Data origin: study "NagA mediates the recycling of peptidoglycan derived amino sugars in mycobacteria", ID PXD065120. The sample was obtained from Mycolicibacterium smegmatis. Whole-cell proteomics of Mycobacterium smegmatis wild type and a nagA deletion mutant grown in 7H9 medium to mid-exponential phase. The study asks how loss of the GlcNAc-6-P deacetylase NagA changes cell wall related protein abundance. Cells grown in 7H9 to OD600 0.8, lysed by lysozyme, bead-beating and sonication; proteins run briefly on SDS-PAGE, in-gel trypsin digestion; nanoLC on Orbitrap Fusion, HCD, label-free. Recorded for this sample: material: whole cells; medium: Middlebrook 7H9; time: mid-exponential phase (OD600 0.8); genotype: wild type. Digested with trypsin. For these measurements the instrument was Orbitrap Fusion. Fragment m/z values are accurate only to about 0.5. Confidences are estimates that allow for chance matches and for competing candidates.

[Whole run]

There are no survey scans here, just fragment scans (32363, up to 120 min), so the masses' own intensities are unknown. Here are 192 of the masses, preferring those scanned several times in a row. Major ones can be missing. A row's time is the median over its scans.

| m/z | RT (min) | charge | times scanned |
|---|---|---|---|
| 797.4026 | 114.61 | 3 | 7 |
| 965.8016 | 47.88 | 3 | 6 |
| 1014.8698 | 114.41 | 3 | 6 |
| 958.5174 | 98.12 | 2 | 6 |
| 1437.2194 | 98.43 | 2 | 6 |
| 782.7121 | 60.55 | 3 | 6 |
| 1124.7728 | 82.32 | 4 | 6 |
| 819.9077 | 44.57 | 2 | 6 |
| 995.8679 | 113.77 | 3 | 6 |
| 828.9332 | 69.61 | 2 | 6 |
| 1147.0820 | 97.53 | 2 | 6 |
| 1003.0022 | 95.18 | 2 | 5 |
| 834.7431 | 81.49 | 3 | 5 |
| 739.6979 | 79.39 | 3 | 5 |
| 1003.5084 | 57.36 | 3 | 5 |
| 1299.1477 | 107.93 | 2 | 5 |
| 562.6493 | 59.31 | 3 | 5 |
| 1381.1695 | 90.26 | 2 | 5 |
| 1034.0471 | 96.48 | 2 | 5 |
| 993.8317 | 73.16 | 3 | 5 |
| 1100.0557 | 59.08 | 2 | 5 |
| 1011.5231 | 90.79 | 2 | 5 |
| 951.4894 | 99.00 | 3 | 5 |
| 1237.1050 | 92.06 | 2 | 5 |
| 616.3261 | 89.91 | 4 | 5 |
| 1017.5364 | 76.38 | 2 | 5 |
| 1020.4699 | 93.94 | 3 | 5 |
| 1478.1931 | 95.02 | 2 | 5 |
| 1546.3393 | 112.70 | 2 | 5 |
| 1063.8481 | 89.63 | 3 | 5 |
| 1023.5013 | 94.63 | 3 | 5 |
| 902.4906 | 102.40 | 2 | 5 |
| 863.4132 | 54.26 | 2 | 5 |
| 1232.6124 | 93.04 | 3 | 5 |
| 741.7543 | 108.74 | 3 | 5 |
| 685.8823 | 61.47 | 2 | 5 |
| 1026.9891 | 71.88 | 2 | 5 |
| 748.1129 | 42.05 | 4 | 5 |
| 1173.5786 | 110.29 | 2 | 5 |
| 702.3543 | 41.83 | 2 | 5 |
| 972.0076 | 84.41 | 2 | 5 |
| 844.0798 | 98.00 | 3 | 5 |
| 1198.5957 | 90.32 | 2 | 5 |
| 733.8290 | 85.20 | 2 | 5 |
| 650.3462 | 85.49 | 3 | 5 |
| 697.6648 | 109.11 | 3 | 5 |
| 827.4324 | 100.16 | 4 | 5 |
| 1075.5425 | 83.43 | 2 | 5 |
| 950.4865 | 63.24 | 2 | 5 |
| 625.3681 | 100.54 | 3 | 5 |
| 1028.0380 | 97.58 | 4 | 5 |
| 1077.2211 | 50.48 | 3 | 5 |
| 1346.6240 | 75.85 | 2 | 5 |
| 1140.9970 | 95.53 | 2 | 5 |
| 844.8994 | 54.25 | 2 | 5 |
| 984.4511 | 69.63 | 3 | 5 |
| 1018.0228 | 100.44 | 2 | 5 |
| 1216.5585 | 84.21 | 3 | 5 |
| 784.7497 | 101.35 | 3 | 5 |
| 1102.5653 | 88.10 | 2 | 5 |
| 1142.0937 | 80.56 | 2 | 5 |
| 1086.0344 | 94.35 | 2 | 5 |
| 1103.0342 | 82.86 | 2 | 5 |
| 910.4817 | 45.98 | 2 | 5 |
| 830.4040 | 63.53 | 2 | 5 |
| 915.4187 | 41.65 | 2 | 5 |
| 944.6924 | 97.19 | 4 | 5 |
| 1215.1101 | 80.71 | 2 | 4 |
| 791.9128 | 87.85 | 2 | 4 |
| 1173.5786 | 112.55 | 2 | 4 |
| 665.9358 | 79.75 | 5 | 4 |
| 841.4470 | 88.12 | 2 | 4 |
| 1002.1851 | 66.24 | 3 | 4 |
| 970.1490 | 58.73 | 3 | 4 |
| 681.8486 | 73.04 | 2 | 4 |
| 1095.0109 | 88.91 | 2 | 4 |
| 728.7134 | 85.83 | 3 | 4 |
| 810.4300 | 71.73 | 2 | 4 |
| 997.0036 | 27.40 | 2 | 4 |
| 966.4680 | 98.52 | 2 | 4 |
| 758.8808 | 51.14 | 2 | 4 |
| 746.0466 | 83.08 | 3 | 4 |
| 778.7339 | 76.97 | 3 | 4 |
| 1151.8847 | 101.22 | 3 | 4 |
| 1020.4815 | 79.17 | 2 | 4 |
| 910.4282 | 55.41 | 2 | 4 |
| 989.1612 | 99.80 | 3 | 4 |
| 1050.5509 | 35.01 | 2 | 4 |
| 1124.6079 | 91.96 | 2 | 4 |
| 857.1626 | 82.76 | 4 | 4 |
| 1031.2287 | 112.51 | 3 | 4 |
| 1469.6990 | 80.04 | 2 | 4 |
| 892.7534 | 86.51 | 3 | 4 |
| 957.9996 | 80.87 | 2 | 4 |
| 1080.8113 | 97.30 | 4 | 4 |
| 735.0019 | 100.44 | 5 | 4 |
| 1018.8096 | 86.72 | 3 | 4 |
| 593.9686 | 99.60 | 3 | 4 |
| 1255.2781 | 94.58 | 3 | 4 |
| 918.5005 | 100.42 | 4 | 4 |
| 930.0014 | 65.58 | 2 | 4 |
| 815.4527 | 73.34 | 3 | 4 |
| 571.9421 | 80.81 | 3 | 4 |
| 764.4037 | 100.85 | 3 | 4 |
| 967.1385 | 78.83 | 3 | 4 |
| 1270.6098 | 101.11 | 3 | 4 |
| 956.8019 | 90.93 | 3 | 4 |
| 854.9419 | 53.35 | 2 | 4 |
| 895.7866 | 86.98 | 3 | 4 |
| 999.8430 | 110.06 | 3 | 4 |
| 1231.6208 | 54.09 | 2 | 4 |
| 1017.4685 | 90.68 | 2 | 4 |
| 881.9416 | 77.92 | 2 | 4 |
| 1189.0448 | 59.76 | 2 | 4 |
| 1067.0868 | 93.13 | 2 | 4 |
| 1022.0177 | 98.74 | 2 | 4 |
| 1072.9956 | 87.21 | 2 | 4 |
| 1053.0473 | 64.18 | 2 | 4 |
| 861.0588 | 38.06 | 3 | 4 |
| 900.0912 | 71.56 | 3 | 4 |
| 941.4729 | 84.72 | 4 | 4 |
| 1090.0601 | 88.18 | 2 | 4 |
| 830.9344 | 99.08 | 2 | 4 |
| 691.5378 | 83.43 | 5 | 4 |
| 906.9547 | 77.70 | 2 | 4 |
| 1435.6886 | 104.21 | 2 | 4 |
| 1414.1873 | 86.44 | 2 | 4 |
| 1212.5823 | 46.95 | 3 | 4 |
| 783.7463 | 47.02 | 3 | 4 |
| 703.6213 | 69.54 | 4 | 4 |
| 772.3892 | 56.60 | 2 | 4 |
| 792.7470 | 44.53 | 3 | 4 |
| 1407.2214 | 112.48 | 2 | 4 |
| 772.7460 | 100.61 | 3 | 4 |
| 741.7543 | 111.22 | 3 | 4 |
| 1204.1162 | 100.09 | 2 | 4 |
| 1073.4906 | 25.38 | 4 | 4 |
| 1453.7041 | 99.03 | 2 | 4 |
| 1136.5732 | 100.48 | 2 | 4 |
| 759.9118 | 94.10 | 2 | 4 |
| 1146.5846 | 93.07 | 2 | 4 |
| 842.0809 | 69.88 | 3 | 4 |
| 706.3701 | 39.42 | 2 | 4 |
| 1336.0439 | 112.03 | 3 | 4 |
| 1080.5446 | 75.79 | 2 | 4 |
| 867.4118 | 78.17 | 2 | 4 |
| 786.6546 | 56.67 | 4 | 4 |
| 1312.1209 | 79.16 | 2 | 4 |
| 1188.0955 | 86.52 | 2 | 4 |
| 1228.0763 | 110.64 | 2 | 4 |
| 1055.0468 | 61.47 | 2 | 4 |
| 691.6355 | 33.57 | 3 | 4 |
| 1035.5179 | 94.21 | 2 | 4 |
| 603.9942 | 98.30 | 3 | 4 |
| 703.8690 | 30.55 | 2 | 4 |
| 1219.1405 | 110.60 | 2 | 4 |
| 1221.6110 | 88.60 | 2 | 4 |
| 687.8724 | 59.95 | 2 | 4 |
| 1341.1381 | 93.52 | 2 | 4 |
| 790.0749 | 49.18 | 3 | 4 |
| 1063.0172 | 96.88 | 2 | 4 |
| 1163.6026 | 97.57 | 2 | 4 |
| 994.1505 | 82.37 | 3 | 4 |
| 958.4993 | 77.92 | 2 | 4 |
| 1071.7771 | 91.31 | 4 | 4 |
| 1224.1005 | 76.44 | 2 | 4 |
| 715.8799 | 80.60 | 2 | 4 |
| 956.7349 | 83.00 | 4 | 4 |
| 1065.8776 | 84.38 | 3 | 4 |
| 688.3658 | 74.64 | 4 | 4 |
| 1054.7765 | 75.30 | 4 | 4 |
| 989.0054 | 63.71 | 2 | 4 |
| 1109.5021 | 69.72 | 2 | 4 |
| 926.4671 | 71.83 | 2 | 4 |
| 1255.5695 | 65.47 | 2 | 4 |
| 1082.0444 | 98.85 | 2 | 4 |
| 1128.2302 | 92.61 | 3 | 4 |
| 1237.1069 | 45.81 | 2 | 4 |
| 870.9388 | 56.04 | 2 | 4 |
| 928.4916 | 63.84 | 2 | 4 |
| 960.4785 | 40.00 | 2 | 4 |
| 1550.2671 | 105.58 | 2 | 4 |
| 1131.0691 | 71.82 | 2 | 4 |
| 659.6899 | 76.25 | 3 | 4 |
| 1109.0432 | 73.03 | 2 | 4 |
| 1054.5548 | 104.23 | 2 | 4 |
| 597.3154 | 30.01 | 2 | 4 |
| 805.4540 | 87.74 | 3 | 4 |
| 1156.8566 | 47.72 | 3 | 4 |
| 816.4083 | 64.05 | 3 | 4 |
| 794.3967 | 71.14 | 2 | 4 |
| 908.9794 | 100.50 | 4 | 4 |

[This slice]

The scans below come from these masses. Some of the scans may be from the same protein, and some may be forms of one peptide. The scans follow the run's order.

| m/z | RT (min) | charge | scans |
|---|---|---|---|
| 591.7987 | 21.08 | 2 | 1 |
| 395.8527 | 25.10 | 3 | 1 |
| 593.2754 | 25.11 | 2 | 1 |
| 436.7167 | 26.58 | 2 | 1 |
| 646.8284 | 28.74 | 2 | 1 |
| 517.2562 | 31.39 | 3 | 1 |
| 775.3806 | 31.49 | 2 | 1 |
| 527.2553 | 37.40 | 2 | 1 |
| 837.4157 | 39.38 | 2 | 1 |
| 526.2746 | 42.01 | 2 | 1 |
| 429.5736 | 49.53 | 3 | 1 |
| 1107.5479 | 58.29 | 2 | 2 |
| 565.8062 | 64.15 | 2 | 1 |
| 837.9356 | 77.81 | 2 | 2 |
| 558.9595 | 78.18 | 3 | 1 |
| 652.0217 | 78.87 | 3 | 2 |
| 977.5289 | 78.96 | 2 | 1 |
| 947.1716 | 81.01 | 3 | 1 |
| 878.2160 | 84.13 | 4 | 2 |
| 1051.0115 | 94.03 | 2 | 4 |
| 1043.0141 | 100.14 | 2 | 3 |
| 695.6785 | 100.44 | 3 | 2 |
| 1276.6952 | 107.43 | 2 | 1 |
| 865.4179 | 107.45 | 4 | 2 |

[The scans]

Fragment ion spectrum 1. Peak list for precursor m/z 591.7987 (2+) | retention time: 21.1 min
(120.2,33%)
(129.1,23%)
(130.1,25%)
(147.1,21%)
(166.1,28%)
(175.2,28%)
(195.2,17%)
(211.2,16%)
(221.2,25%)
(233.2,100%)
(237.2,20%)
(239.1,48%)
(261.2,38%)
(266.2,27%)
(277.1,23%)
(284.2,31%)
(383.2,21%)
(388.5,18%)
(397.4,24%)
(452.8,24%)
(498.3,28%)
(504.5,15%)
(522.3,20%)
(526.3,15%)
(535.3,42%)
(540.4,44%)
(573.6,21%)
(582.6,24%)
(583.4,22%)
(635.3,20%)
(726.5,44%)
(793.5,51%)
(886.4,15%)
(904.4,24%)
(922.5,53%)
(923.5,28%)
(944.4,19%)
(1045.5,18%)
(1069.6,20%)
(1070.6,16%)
Annotation: 233.2 a2, 922.5 y8, 793.5 y7, 535.3 y9^2, 261.2 b2, 120.2 Imm-F, 284.2 y2, 498.3 y4, 923.5 y8 iso1, 266.2 y2-18, 130.1 y1-17, 397.4 y7^2, 452.8 y8-18^2, 582.6 parent-18^2, 904.4 y8-18, 129.1 y1-18, 383.2 y3, 147.1 y1, 1069.6 y9, 635.3 y5, 1070.6 y9 iso1, 526.3 y9-18^2
Assignment: IFEGTHDVHK, probability 99%
From: Rmt2 (rmt2, Q2YHI2)

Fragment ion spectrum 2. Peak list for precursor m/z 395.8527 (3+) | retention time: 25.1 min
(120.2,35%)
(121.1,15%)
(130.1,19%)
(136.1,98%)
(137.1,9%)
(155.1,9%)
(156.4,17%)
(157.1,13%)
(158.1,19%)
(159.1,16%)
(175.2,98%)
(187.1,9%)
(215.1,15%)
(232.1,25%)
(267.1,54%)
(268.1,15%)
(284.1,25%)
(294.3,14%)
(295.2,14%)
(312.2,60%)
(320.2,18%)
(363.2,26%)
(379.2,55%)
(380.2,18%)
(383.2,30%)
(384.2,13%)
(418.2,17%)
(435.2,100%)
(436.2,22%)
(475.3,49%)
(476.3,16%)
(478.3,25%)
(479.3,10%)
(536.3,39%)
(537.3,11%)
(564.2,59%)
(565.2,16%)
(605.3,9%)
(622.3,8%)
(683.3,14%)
Annotation: 435.2 b3, 175.2 y1, 136.1 Imm-Y, 312.2 y2, 564.2 b4, 475.3 y3, 120.2 Imm-F, 436.2 b3 iso1, 158.1 y1-17, 320.2 b2, 418.2 b3-17, 476.3 y3 iso1, 565.2 b4 iso1, 605.3 y4-17, 622.3 y4
Assignment: RYDEFYHR, probability 99%
From: Uncharacterized protein (MSMEI_3860, I7FNN4)

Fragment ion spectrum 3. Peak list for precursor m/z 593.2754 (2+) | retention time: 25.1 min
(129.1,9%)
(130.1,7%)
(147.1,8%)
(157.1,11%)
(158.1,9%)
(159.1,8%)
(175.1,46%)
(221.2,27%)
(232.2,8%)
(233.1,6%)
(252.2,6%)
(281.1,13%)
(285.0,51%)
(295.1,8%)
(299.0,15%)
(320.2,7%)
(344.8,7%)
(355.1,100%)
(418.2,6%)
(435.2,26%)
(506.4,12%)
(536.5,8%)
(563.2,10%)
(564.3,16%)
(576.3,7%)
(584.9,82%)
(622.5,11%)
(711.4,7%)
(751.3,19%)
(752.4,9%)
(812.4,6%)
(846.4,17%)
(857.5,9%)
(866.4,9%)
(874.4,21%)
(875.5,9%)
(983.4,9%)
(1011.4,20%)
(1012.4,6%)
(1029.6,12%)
Same neutral mass as scan 2, in a different charge state and at about the same time. Shared peaks include scan 2's b2, b3, b4 and y1.
Annotation: 175.1 y1, 435.2 b3, 874.4 b6, 1011.4 b7, 751.3 y5, 846.4 a6, 564.3 b4, 506.4 b7^2 or y7-18^2, 1029.6 y7, 157.1 y1-18, 752.4 y5 iso1, 129.1 a1, 983.4 a7, 875.5 b6 iso1, 866.4 y6, 295.1 y2-17, 711.4 b5, 320.2 b2, 418.2 b3-17
Assignment: RYDEFYHR, probability 99%
From: Uncharacterized protein (MSMEI_3860, I7FNN4)

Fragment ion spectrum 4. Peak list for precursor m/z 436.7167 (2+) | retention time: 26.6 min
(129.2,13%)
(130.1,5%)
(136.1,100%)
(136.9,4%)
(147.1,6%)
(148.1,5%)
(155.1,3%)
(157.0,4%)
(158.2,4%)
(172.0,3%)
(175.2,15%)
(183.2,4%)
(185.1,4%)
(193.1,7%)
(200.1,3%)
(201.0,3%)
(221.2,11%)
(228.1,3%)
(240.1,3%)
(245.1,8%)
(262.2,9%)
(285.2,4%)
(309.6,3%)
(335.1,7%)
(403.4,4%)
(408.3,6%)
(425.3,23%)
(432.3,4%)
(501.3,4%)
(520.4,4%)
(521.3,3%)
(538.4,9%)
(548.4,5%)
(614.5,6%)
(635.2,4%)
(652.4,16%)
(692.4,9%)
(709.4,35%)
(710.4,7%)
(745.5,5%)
Annotation: 709.4 y6, 425.3 y3, 652.4 y5, 175.2 y1, 221.2 b2, 538.4 y4, 692.4 y6-17, 262.2 y2, 245.1 y2-17, 710.4 y6 iso1, 193.1 a2, 335.1 b3, 408.3 y3-17, 520.4 y4-18, 158.2 y1-17
Assignment: YGNIYSR, probability 99%
From: O-acetylhomoserine/O-acetylserine sulfhydrylase (MSMEI_0232, I7FCS7)

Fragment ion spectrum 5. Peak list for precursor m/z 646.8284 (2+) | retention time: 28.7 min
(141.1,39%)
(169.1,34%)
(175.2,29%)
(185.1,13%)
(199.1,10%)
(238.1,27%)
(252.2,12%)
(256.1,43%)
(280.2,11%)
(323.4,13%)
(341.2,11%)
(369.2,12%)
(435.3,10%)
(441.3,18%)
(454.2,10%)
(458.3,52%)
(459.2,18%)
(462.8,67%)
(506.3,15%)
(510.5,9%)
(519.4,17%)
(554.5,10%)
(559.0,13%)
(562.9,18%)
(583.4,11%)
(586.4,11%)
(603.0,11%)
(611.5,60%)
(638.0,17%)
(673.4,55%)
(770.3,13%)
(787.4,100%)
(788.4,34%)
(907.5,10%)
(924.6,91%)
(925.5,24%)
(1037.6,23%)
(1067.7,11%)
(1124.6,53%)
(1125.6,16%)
Annotation: 787.4 y6, 924.6 y7, 462.8 y7^2, 611.5 y10^2, 673.4 y5, 1124.6 y9, 458.3 y3, 256.1 b3, 141.1 a2, 788.4 y6 iso1, 169.1 b2, 175.2 y1, 238.1 b3-18, 925.5 y7 iso1, 1037.6 y8, 441.3 y3-17, 562.9 y9^2, 459.2 y3 iso1, 519.4 y8^2, 638.0 parent-18^2, 1125.6 y9 iso1, 506.3 b5, 770.3 y6-17, 369.2 b4, 341.2 a4, 586.4 y4, 907.5 y7-17, 510.5 y8-18^2
Assignment: APSLHNSQPWR, probability 99%
From: Uncharacterized protein (MSMEI_3860, I7FNN4)

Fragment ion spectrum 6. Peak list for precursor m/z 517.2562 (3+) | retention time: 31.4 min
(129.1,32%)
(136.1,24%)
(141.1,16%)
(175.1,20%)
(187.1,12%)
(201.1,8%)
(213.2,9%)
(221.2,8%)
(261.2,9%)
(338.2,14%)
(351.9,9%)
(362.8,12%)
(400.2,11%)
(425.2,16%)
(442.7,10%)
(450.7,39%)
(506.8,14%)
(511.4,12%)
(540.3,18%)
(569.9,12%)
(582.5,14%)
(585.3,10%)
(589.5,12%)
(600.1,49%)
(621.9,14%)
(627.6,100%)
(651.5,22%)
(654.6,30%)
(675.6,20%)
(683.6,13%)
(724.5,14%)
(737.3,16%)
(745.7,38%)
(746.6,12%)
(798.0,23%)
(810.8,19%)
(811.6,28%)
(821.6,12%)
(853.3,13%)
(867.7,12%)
Annotation: 450.7 y12^3, 175.1 y1, 675.6 y12^2, 540.3 y4, 425.2 y3, 737.3 b7-18, 506.8 y9^2, 724.5 y6, 338.2 b3, 511.4 parent-18^3, 362.8 y6^2, 213.2 y3^2, 201.1 b2
Assignment: EAHISC(+57.02)GAALDHLR, probability 99%
From: Uncharacterized protein (MSMEI_3860, I7FNN4)

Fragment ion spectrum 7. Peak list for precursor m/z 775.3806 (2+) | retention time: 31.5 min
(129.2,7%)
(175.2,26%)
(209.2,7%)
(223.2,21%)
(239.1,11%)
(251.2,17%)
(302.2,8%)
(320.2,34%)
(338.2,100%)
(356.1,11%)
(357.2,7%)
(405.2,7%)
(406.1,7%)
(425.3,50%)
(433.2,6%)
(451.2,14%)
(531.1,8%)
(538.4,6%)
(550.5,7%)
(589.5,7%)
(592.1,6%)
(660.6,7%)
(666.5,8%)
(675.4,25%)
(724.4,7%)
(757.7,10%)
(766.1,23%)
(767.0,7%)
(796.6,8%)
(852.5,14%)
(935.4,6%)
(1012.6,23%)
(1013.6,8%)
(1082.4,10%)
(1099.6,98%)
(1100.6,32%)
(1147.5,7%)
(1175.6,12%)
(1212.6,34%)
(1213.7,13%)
The same neutral mass as scan 6, at another charge and at about the same time. Shared peaks include scan 6's b3, y1, y3, y6 and y12^2.
Annotation: 338.2 b3, 1099.6 y10, 425.3 y3, 1212.6 y11, 320.2 b3-18, 1100.6 y10 iso1, 175.2 y1, 675.4 y12^2, 1012.6 y9, 766.1 parent-18^2, 852.5 y8, 451.2 b4, 1213.7 y11 iso1, 1082.4 y10-17, 1013.6 y9 iso1, 666.5 y12-18^2, 550.5 y10^2, 724.4 y6, 433.2 b4-18, 538.4 b5
Assignment: EAHISC(+57.02)GAALDHLR, probability 99%
From: Uncharacterized protein (MSMEI_3860, I7FNN4)

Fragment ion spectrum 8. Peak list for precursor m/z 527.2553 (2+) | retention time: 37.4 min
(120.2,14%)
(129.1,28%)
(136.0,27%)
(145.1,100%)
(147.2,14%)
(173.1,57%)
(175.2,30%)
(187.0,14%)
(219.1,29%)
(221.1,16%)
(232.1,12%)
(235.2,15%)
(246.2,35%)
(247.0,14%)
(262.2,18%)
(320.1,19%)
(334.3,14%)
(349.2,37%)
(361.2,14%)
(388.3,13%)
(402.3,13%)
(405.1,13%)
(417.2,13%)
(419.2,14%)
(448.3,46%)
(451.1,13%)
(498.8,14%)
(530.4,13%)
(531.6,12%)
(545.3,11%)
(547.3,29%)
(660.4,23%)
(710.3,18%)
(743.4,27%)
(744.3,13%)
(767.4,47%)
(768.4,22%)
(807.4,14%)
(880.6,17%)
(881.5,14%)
Annotation: 246.2 y2, 175.2 y1, 219.1 a2, 547.3 y5, 660.4 y6, 361.2 y3, 807.4 y7
Assignment: FVM(+15.99)LADDAR, probability 99%
From: Uncharacterized protein (MSMEI_3860, I7FNN4)

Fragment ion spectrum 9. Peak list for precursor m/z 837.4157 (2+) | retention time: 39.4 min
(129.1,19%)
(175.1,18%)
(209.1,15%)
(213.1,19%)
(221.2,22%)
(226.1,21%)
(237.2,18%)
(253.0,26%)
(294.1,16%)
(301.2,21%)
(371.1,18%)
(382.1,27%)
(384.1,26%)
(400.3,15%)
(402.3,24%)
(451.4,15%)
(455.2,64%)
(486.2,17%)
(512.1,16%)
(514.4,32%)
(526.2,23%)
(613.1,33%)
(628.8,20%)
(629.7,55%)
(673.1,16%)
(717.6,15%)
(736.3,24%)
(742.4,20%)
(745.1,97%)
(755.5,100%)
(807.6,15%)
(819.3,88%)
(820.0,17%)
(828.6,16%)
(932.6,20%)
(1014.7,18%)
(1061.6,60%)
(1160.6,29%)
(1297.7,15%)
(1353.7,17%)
Annotation: 1061.6 y10, 514.4 b5, 1160.6 y11, 402.3 y3, 742.4 b7, 932.6 y9, 129.1 b2, 175.1 y1, 1353.7 b14-18, 828.6 parent-18^2, 1297.7 y12, 400.3 b8^2
Assignment: AGFTHVEGLSSADVQR, probability 99%
From: Acyl-coenzyme A thioesterase THEM4 (MSMEG_3571, A0QY86)

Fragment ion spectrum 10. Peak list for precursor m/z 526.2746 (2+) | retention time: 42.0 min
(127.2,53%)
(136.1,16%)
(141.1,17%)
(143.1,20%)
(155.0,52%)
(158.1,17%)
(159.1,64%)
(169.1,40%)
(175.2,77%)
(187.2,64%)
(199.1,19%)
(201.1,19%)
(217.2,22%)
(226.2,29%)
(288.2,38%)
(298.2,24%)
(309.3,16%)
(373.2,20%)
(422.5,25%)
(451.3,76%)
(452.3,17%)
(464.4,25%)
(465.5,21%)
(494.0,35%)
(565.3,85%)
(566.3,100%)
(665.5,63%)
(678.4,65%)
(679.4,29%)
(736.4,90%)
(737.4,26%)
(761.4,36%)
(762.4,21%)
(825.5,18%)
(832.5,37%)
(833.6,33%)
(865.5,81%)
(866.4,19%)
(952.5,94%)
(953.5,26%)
Annotation: 566.3 y4, 952.5 y8, 736.4 y6, 865.5 y7, 175.2 y1, 451.3 y3, 187.2 b2, 159.1 a2, 665.5 y5, 169.1 b2-18, 288.2 a3 or y2, 737.4 y6 iso1, 953.5 y8 iso1, 298.2 b3-18, 866.4 y7 iso1, 158.1 y1-17, 452.3 y3 iso1, 136.1 Imm-Y
Assignment: VSEAVDYLR, probability 99%
From: Beta-lactamase-like protein (MSMEI_5676, I7GEX7)

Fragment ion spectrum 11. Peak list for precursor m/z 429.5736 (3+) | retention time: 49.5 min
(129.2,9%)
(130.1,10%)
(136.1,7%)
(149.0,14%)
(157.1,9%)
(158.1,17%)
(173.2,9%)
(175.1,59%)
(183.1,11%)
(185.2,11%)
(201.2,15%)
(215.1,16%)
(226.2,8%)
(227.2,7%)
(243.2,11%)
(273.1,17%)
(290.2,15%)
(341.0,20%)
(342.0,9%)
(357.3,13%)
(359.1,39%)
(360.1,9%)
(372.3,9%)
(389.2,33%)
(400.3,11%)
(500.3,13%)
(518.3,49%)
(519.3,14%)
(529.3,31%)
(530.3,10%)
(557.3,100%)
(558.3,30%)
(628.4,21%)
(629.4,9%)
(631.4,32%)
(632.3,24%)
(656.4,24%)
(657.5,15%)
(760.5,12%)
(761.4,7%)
Annotation: 557.3 b5, 175.1 y1, 518.3 y4, 389.2 y3, 631.4 y5, 558.3 b5 iso1, 656.4 b6, 158.1 y1-17, 273.1 y2-17, 290.2 y2, 519.3 y4 iso1, 357.3 b3, 500.3 y4-18, 400.3 a4, 129.2 a1, 157.1 y1-18, 226.2 b2-18
Assignment: RSLAEVLEVDR, probability 99%
From: Uncharacterized protein (MSMEI_3860, I7FNN4)

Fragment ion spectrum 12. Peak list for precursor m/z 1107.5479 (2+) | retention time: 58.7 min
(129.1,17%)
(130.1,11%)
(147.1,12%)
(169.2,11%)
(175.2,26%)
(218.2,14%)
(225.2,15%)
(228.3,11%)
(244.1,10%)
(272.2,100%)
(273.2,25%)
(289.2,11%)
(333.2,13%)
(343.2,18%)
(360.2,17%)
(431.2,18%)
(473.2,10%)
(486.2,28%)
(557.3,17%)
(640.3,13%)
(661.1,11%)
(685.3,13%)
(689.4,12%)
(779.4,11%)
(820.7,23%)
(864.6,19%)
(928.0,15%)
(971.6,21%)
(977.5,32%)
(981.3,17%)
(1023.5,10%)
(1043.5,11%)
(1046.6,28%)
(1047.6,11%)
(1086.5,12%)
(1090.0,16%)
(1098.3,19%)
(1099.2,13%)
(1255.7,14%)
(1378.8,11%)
Annotation: 272.2 y3-17, 977.5 y20-18^2, 486.2 b4, 343.2 a3 or y4-17, 431.2 y5, 360.2 y4, 557.3 b5, 129.1 y1-18, 928.0 b18^2, 225.2 b2-18, 1255.7 y13, 218.2 y2, 640.3 b6-18, 147.1 y1, 1043.5 b10-17, 289.2 y3
Assignment: (+42.01)-TVQDATATETHGVTLTDAAAAK, probability 90%
From: HesB/YadR/YfhF family protein (MSMEG_4272, A0R061)

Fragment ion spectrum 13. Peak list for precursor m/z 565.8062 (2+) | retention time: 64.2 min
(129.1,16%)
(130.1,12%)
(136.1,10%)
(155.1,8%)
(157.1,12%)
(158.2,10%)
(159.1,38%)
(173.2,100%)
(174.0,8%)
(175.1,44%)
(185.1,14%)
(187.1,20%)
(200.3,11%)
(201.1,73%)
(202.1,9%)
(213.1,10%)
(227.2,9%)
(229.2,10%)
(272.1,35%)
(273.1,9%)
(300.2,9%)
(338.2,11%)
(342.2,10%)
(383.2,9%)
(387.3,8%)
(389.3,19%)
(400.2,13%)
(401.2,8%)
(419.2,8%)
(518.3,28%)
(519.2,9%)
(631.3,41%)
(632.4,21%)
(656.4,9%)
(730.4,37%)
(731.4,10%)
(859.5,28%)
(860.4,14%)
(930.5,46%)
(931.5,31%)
Against scan 11, this peptide measures about 156.10 Da lighter. Shared peaks include that scan's y1, y3, y4 and y5. Moved by the same mass: that scan's b3 to 201.1 (b2 here), b5 to 401.2 (b4 here).
Annotation: 173.2 a2, 201.1 b2, 930.5 y8, 175.1 y1, 631.3 y5, 730.4 y6, 272.1 b3, 931.5 y8 iso1, 518.3 y4, 859.5 y7, 632.4 y5 iso1, 389.3 y3, 860.4 y7 iso1, 157.1 y1-18, 731.4 y6 iso1, 383.2 b4-18, 519.2 y4 iso1, 401.2 b4
Assignment: SLAEVLEVDR, probability 99%
From: Uncharacterized protein (MSMEI_3860, I7FNN4)

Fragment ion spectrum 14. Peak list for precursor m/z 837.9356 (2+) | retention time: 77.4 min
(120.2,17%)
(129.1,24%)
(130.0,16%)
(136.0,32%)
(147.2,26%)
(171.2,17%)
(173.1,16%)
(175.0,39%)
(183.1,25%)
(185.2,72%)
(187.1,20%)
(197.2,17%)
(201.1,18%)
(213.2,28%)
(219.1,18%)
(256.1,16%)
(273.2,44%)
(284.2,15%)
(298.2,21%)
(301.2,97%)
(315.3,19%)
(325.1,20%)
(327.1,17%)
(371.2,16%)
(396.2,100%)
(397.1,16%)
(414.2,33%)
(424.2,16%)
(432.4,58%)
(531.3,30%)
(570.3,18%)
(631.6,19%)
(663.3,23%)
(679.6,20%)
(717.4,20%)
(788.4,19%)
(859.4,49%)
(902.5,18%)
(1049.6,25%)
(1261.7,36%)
Annotation: 396.2 b3-18, 301.2 b2, 432.4 y4-18, 273.2 a2, 1261.7 y13, 414.2 b3, 136.0 Imm-Y, 147.2 y1, 1049.6 y11, 129.1 y1-18, 631.6 y13^2, 120.2 Imm-F, 397.1 b3-18 iso1, 284.2 b2-17
Assignment: HYLPDGPGAVFAFGVK, probability 90%
From: O-acetylhomoserine/O-acetylserine sulfhydrylase (MSMEI_0232, I7FCS7)

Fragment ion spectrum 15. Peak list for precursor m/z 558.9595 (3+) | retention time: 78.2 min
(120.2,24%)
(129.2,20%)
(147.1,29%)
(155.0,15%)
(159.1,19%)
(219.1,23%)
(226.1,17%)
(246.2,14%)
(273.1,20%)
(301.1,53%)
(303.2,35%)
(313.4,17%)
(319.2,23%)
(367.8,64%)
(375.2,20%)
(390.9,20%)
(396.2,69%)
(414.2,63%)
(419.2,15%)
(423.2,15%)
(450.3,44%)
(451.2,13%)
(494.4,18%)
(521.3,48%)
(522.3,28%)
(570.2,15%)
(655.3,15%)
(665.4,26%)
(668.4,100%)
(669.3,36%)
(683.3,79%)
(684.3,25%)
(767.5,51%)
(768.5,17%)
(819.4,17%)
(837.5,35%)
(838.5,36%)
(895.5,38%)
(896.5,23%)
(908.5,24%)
Same neutral mass as scan 14, in a different charge state. Shared peaks include that scan's b2, b3 and y1.
Annotation: 668.4 y6, 683.3 b6, 396.2 b3-18, 414.2 b3, 301.1 b2, 767.5 y7, 521.3 y5, 450.3 y4, 895.5 y9, 669.3 y6 iso1, 838.5 y8, 303.2 y3, 837.5 b8, 147.1 y1, 665.4 b6-18, 684.3 b6 iso1, 120.2 Imm-F, 908.5 b9, 896.5 y9 iso1, 129.2 y1-18, 273.1 a2, 390.9 b7^2, 819.4 b8-18, 768.5 y7 iso1, 419.2 b8^2, 655.3 a6, 246.2 y2, 451.2 y4 iso1
Assignment: HYLPDGPGAVFAFGVK, probability 99%
From: O-acetylhomoserine/O-acetylserine sulfhydrylase (MSMEI_0232, I7FCS7)

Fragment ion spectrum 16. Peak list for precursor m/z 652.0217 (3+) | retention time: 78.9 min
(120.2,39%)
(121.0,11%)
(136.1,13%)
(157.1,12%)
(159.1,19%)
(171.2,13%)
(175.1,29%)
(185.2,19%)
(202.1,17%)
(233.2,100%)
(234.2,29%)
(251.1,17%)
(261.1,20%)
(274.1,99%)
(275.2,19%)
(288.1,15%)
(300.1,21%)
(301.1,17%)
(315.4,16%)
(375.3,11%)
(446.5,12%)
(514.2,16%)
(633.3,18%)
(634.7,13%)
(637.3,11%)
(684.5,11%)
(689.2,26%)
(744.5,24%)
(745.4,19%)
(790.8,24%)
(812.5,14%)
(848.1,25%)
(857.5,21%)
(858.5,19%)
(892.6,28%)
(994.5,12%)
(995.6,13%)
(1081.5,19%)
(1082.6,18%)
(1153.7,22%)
Annotation: 233.2 a2, 274.1 y2, 120.2 Imm-F, 175.1 y1, 790.8 y15^2, 744.5 y7, 857.5 y8, 261.1 b2, 1081.5 y10, 633.3 y12^2, 994.5 y9, 157.1 y1-18
Assignment: FINSVQLASHLANIGDVR, probability 99%
From: O-acetylhomoserine/O-acetylserine sulfhydrylase (MSMEI_0232, I7FCS7)

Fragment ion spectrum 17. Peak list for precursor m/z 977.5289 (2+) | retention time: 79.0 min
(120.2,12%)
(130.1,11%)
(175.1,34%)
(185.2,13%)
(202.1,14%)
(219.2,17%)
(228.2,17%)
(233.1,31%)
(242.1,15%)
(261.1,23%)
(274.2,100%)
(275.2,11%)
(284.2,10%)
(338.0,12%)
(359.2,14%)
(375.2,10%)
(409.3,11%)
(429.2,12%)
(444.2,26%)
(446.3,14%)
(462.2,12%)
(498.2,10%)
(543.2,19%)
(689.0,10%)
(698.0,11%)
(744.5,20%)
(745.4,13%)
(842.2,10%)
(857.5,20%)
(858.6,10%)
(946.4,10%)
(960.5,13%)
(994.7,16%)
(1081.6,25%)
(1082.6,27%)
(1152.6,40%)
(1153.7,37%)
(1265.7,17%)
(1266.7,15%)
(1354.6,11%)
Same neutral mass as scan 16, at another charge and at about the same time. Shared peaks include scan 16's b2, y1, y2, y7, y8, y9 and y10.
Annotation: 274.2 y2, 1152.6 y11, 175.1 y1, 233.1 a2, 444.2 b4-18, 1081.6 y10, 261.1 b2, 857.5 y8, 744.5 y7, 543.2 b5-18, 1265.7 y12, 994.7 y9, 1266.7 y12 iso1, 446.3 y4, 960.5 b9, 462.2 b4, 429.2 y4-17, 375.2 b3, 858.6 y8 iso1
Assignment: FINSVQLASHLANIGDVR, probability 99%
From: O-acetylhomoserine/O-acetylserine sulfhydrylase (MSMEI_0232, I7FCS7)

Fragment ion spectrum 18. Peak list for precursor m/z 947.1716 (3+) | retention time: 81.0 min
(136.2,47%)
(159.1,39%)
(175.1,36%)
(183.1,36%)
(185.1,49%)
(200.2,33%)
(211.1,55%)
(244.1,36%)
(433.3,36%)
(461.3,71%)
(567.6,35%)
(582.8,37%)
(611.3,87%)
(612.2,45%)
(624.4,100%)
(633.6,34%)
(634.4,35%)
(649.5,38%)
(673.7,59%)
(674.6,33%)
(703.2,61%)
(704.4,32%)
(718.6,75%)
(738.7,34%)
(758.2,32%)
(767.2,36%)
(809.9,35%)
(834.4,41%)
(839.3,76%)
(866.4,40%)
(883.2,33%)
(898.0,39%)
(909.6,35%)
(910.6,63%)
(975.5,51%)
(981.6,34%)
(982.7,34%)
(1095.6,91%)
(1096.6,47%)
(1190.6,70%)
Annotation: 1095.6 y10, 611.3 y5, 718.6 b13^2, 461.3 b4, 1190.6 y22^2, 910.6 y8, 703.2 y13^2, 211.1 b2, 1096.6 y10 iso1, 612.2 y5 iso1, 159.1 Imm-W, 767.2 b14^2, 175.1 y1, 183.1 a2, 909.6 y25^3, 981.6 y9, 633.6 b11^2, 738.7 y14^2
Assignment: LPLHPPAHWDTVAPLVNAAIDHEAVR, probability 99%
From: Uncharacterized protein (MSMEI_3860, I7FNN4)

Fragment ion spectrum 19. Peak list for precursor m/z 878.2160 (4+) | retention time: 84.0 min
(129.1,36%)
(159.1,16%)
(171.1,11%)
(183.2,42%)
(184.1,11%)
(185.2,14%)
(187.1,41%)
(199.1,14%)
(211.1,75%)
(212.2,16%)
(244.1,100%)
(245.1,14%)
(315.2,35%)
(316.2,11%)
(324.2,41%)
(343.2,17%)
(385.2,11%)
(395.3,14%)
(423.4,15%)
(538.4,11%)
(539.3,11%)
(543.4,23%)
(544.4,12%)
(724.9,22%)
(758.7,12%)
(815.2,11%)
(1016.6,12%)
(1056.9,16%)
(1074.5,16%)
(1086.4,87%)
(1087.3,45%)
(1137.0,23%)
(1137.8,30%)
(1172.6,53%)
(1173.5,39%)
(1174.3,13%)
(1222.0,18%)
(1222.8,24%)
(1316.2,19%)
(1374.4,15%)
Annotation: 244.1 b3, 1086.4 y20^2, 1172.6 y22^2, 187.1 b2, 129.1 y1-18, 315.2 a4, 1137.0 y21^2, 543.4 y5, 724.9 y20^3, 1316.2 y25^2, 1222.0 y23^2, 343.2 b4, 1074.5 b21^2, 1056.9 y30^3, 159.1 a2, 815.2 y23^3
Assignment: DAGVPLIVDSTVATPALC(+57.02)RPIEHGADIVVHSATK, probability 90%
From: O-acetylhomoserine/O-acetylserine sulfhydrylase (MSMEI_0232, I7FCS7)

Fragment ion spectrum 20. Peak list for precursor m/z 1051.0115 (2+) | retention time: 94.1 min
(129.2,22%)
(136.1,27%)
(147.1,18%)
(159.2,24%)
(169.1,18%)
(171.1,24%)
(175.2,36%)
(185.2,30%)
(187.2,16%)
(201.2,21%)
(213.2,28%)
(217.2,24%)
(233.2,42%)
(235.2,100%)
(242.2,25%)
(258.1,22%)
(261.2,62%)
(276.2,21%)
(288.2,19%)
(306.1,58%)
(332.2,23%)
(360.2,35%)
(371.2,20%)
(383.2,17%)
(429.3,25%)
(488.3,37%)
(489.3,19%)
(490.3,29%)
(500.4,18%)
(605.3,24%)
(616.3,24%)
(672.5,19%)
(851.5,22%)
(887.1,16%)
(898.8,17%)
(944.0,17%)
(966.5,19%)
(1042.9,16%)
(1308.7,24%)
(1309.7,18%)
Annotation: 235.2 b2, 306.1 b3, 490.3 y4, 136.1 Imm-Y, 1308.7 y12, 605.3 y5, 217.2 b2-18, 258.1 y2-18, 851.5 y7, 129.2 y1-18, 276.2 y2, 371.2 y3-18, 288.2 b3-18, 966.5 y8, 147.1 y1, 1309.7 y12 iso1, 898.8 y16^2
Assignment: M(+15.99)SAPYVQGATIDFVDTIEK, probability 99%
From: HesB/YadR/YfhF family protein (MSMEG_4272, A0R061)

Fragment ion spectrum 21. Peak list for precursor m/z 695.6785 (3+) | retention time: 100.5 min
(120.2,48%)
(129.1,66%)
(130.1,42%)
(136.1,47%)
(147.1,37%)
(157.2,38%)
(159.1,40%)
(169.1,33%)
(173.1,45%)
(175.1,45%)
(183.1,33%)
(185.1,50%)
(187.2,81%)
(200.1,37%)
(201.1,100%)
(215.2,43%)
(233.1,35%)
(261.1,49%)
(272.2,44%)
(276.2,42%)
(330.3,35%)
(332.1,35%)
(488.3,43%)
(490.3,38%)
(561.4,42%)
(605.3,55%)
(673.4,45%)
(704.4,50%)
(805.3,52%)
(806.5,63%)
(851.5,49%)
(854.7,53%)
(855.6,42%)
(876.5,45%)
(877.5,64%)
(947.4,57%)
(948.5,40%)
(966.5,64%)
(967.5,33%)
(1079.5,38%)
Compared with scan 20, this peptide measures about 15.99 Da lighter. Recurring here: that scan's y1, y2, y4, y5, y7 and y8.
Annotation: 201.1 b2-18, 129.1 y1-18, 966.5 y8, 605.3 y5, 704.4 y6, 851.5 y7, 120.2 Imm-F, 136.1 Imm-Y, 276.2 y2, 490.3 y4, 1079.5 y9, 147.1 y1, 967.5 y8 iso1
Assignment: MSAPYVQGATIDFVDTIEK, probability 90%
From: HesB/YadR/YfhF family protein (MSMEG_4272, A0R061)

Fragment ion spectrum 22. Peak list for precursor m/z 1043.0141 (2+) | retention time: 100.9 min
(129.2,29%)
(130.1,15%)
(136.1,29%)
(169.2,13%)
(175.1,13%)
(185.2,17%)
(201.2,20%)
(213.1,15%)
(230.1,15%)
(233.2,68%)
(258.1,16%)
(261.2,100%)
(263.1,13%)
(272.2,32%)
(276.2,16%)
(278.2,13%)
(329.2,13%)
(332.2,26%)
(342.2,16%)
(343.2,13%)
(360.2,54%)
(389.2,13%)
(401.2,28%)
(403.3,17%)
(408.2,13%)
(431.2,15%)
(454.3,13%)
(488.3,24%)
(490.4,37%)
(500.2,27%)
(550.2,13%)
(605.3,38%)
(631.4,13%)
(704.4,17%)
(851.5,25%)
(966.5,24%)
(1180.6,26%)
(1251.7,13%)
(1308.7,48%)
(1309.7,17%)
Same neutral mass as scan 21, in a different charge state and at about the same time. Shared peaks include that scan's y2, y4, y5, y6, y7 and y8.
Annotation: 1308.7 y12, 605.3 y5, 490.4 y4, 272.2 b3-18, 136.1 Imm-Y, 129.2 y1-18, 1180.6 y10, 851.5 y7, 966.5 y8, 201.2 b2-18, 704.4 y6, 1309.7 y12 iso1, 276.2 y2, 258.1 y2-18, 389.2 y3, 550.2 b5, 631.4 b6-18, 1251.7 y11
Assignment: MSAPYVQGATIDFVDTIEK, probability 99%
From: HesB/YadR/YfhF family protein (MSMEG_4272, A0R061)

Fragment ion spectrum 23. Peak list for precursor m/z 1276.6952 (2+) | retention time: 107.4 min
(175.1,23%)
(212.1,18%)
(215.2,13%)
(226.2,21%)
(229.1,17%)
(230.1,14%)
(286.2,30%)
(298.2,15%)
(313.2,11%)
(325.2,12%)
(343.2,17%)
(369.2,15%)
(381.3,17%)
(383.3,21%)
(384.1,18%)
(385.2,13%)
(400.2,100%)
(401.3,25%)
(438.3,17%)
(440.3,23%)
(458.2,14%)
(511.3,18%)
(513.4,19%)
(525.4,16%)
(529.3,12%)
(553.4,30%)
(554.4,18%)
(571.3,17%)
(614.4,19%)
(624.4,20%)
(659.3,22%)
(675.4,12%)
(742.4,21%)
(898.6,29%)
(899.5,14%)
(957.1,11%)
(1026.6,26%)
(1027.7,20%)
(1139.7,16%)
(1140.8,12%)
Annotation: 400.2 y3, 553.4 b6-18, 286.2 b3 or y2-17, 898.6 y8, 1026.6 y9, 401.3 y3 iso1, 175.1 y1, 440.3 b5-18, 383.3 y3-17, 742.4 y6, 1027.7 y9 iso1, 624.4 b7-18, 614.4 y5, 513.4 y4, 229.1 b2, 571.3 b6, 1139.7 y10, 899.5 y8 iso1, 458.2 b5, 1140.8 y10 iso1
Assignment: DLGATLAPQSAFQLLQGVQTLPQR, probability 99%
From: O-acetylhomoserine/O-acetylserine sulfhydrylase (MSMEI_0232, I7FCS7)

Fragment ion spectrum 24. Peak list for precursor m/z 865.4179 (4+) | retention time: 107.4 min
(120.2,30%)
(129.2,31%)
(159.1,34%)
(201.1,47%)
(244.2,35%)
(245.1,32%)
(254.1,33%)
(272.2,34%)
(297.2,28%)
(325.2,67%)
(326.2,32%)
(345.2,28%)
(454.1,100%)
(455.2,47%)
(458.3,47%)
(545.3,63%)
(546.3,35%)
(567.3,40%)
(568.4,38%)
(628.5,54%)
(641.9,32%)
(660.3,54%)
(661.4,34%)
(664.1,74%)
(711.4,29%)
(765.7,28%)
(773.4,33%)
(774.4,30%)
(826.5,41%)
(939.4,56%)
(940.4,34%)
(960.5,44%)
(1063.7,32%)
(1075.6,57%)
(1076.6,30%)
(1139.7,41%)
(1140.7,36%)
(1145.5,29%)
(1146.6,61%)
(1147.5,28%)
Annotation: 664.1 b12^2, 939.4 y9, 628.5 b11^2, 1139.7 y11, 826.5 y8, 1140.7 y11 iso1, 244.2 y2, 940.4 y9 iso1, 129.2 y1-18, 120.2 Imm-F, 711.4 y7, 765.7 y15^2, 345.2 y3
Assignment: IGDQTNTHFLQAVLDEFGAFDTVLDDGGHTPK, probability 90%
From: Rmt2 (rmt2, Q2YHI2)

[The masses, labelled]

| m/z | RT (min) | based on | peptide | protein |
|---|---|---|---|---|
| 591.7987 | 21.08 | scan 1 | IFEGTHDVHK | rmt2 |
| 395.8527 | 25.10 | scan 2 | RYDEFYHR | Uncharacterized protein (I7FNN4) |
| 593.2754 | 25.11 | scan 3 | RYDEFYHR | Uncharacterized protein (I7FNN4) |
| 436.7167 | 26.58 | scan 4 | YGNIYSR | O-acetylhomoserine/O-acetylserine sulfhydrylase (I7FCS7) |
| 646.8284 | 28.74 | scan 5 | APSLHNSQPWR | Uncharacterized protein (I7FNN4) |
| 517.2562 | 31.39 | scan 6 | EAHISC(+57.02)GAALDHLR | Uncharacterized protein (I7FNN4) |
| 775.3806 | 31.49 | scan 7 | EAHISC(+57.02)GAALDHLR | Uncharacterized protein (I7FNN4) |
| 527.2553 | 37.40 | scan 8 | FVM(+15.99)LADDAR | Uncharacterized protein (I7FNN4) |
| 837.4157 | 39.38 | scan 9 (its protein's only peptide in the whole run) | AGFTHVEGLSSADVQR | Acyl-coenzyme A thioesterase THEM4 (A0QY86) (rests on one peptide) |
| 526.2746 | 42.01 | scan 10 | VSEAVDYLR | Beta-lactamase-like protein (I7GEX7) |
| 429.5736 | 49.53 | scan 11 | RSLAEVLEVDR | Uncharacterized protein (I7FNN4) |
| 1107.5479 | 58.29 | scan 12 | (+42.01)-TVQDATATETHGVTLTDAAAAK | HesB/YadR/YfhF family protein (A0R061) |
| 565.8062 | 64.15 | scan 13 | SLAEVLEVDR | Uncharacterized protein (I7FNN4) |
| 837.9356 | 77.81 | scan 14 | HYLPDGPGAVFAFGVK | O-acetylhomoserine/O-acetylserine sulfhydrylase (I7FCS7) |
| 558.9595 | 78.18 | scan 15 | HYLPDGPGAVFAFGVK | O-acetylhomoserine/O-acetylserine sulfhydrylase (I7FCS7) |
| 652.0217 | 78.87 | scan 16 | FINSVQLASHLANIGDVR | O-acetylhomoserine/O-acetylserine sulfhydrylase (I7FCS7) |
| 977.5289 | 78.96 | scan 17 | FINSVQLASHLANIGDVR | O-acetylhomoserine/O-acetylserine sulfhydrylase (I7FCS7) |
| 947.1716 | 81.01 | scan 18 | LPLHPPAHWDTVAPLVNAAIDHEAVR | Uncharacterized protein (I7FNN4) |
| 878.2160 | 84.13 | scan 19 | DAGVPLIVDSTVATPALC(+57.02)RPIEHGADIVVHSATK | O-acetylhomoserine/O-acetylserine sulfhydrylase (I7FCS7) |
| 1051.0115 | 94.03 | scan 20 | M(+15.99)SAPYVQGATIDFVDTIEK | HesB/YadR/YfhF family protein (A0R061) |
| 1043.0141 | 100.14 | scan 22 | MSAPYVQGATIDFVDTIEK | HesB/YadR/YfhF family protein (A0R061) |
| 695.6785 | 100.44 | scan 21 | MSAPYVQGATIDFVDTIEK | HesB/YadR/YfhF family protein (A0R061) |
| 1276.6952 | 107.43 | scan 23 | DLGATLAPQSAFQLLQGVQTLPQR | O-acetylhomoserine/O-acetylserine sulfhydrylase (I7FCS7) |
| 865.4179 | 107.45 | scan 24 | IGDQTNTHFLQAVLDEFGAFDTVLDDGGHTPK | rmt2 |

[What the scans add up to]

- Scans 1 and 24: 2 peptides of Rmt2 (rmt2, Q2YHI2). These scans cover residues 88-97 and 161-192 of its 302 residues.
- Scans 2, 3, 5, 6, 7, 8, 11, 13 and 18: 7 peptides of Uncharacterized protein (MSMEI_3860, I7FNN4). These scans cover residues 21-31, 58-71, 125-159, 174-181 and 317-327 of its 327 residues.
- Scans 4, 14, 15, 16, 17, 19 and 23: 5 peptides of O-acetylhomoserine/O-acetylserine sulfhydrylase (MSMEI_0232, I7FCS7). These scans cover residues 53-59, 176-209, 270-293, 333-348 and 357-374 of its 431 residues.
- Scans 12, 20, 21 and 22: 2 peptides of HesB/YadR/YfhF family protein (MSMEG_4272, A0R061). These scans cover residues 2-23 and 79-97 of its 118 residues.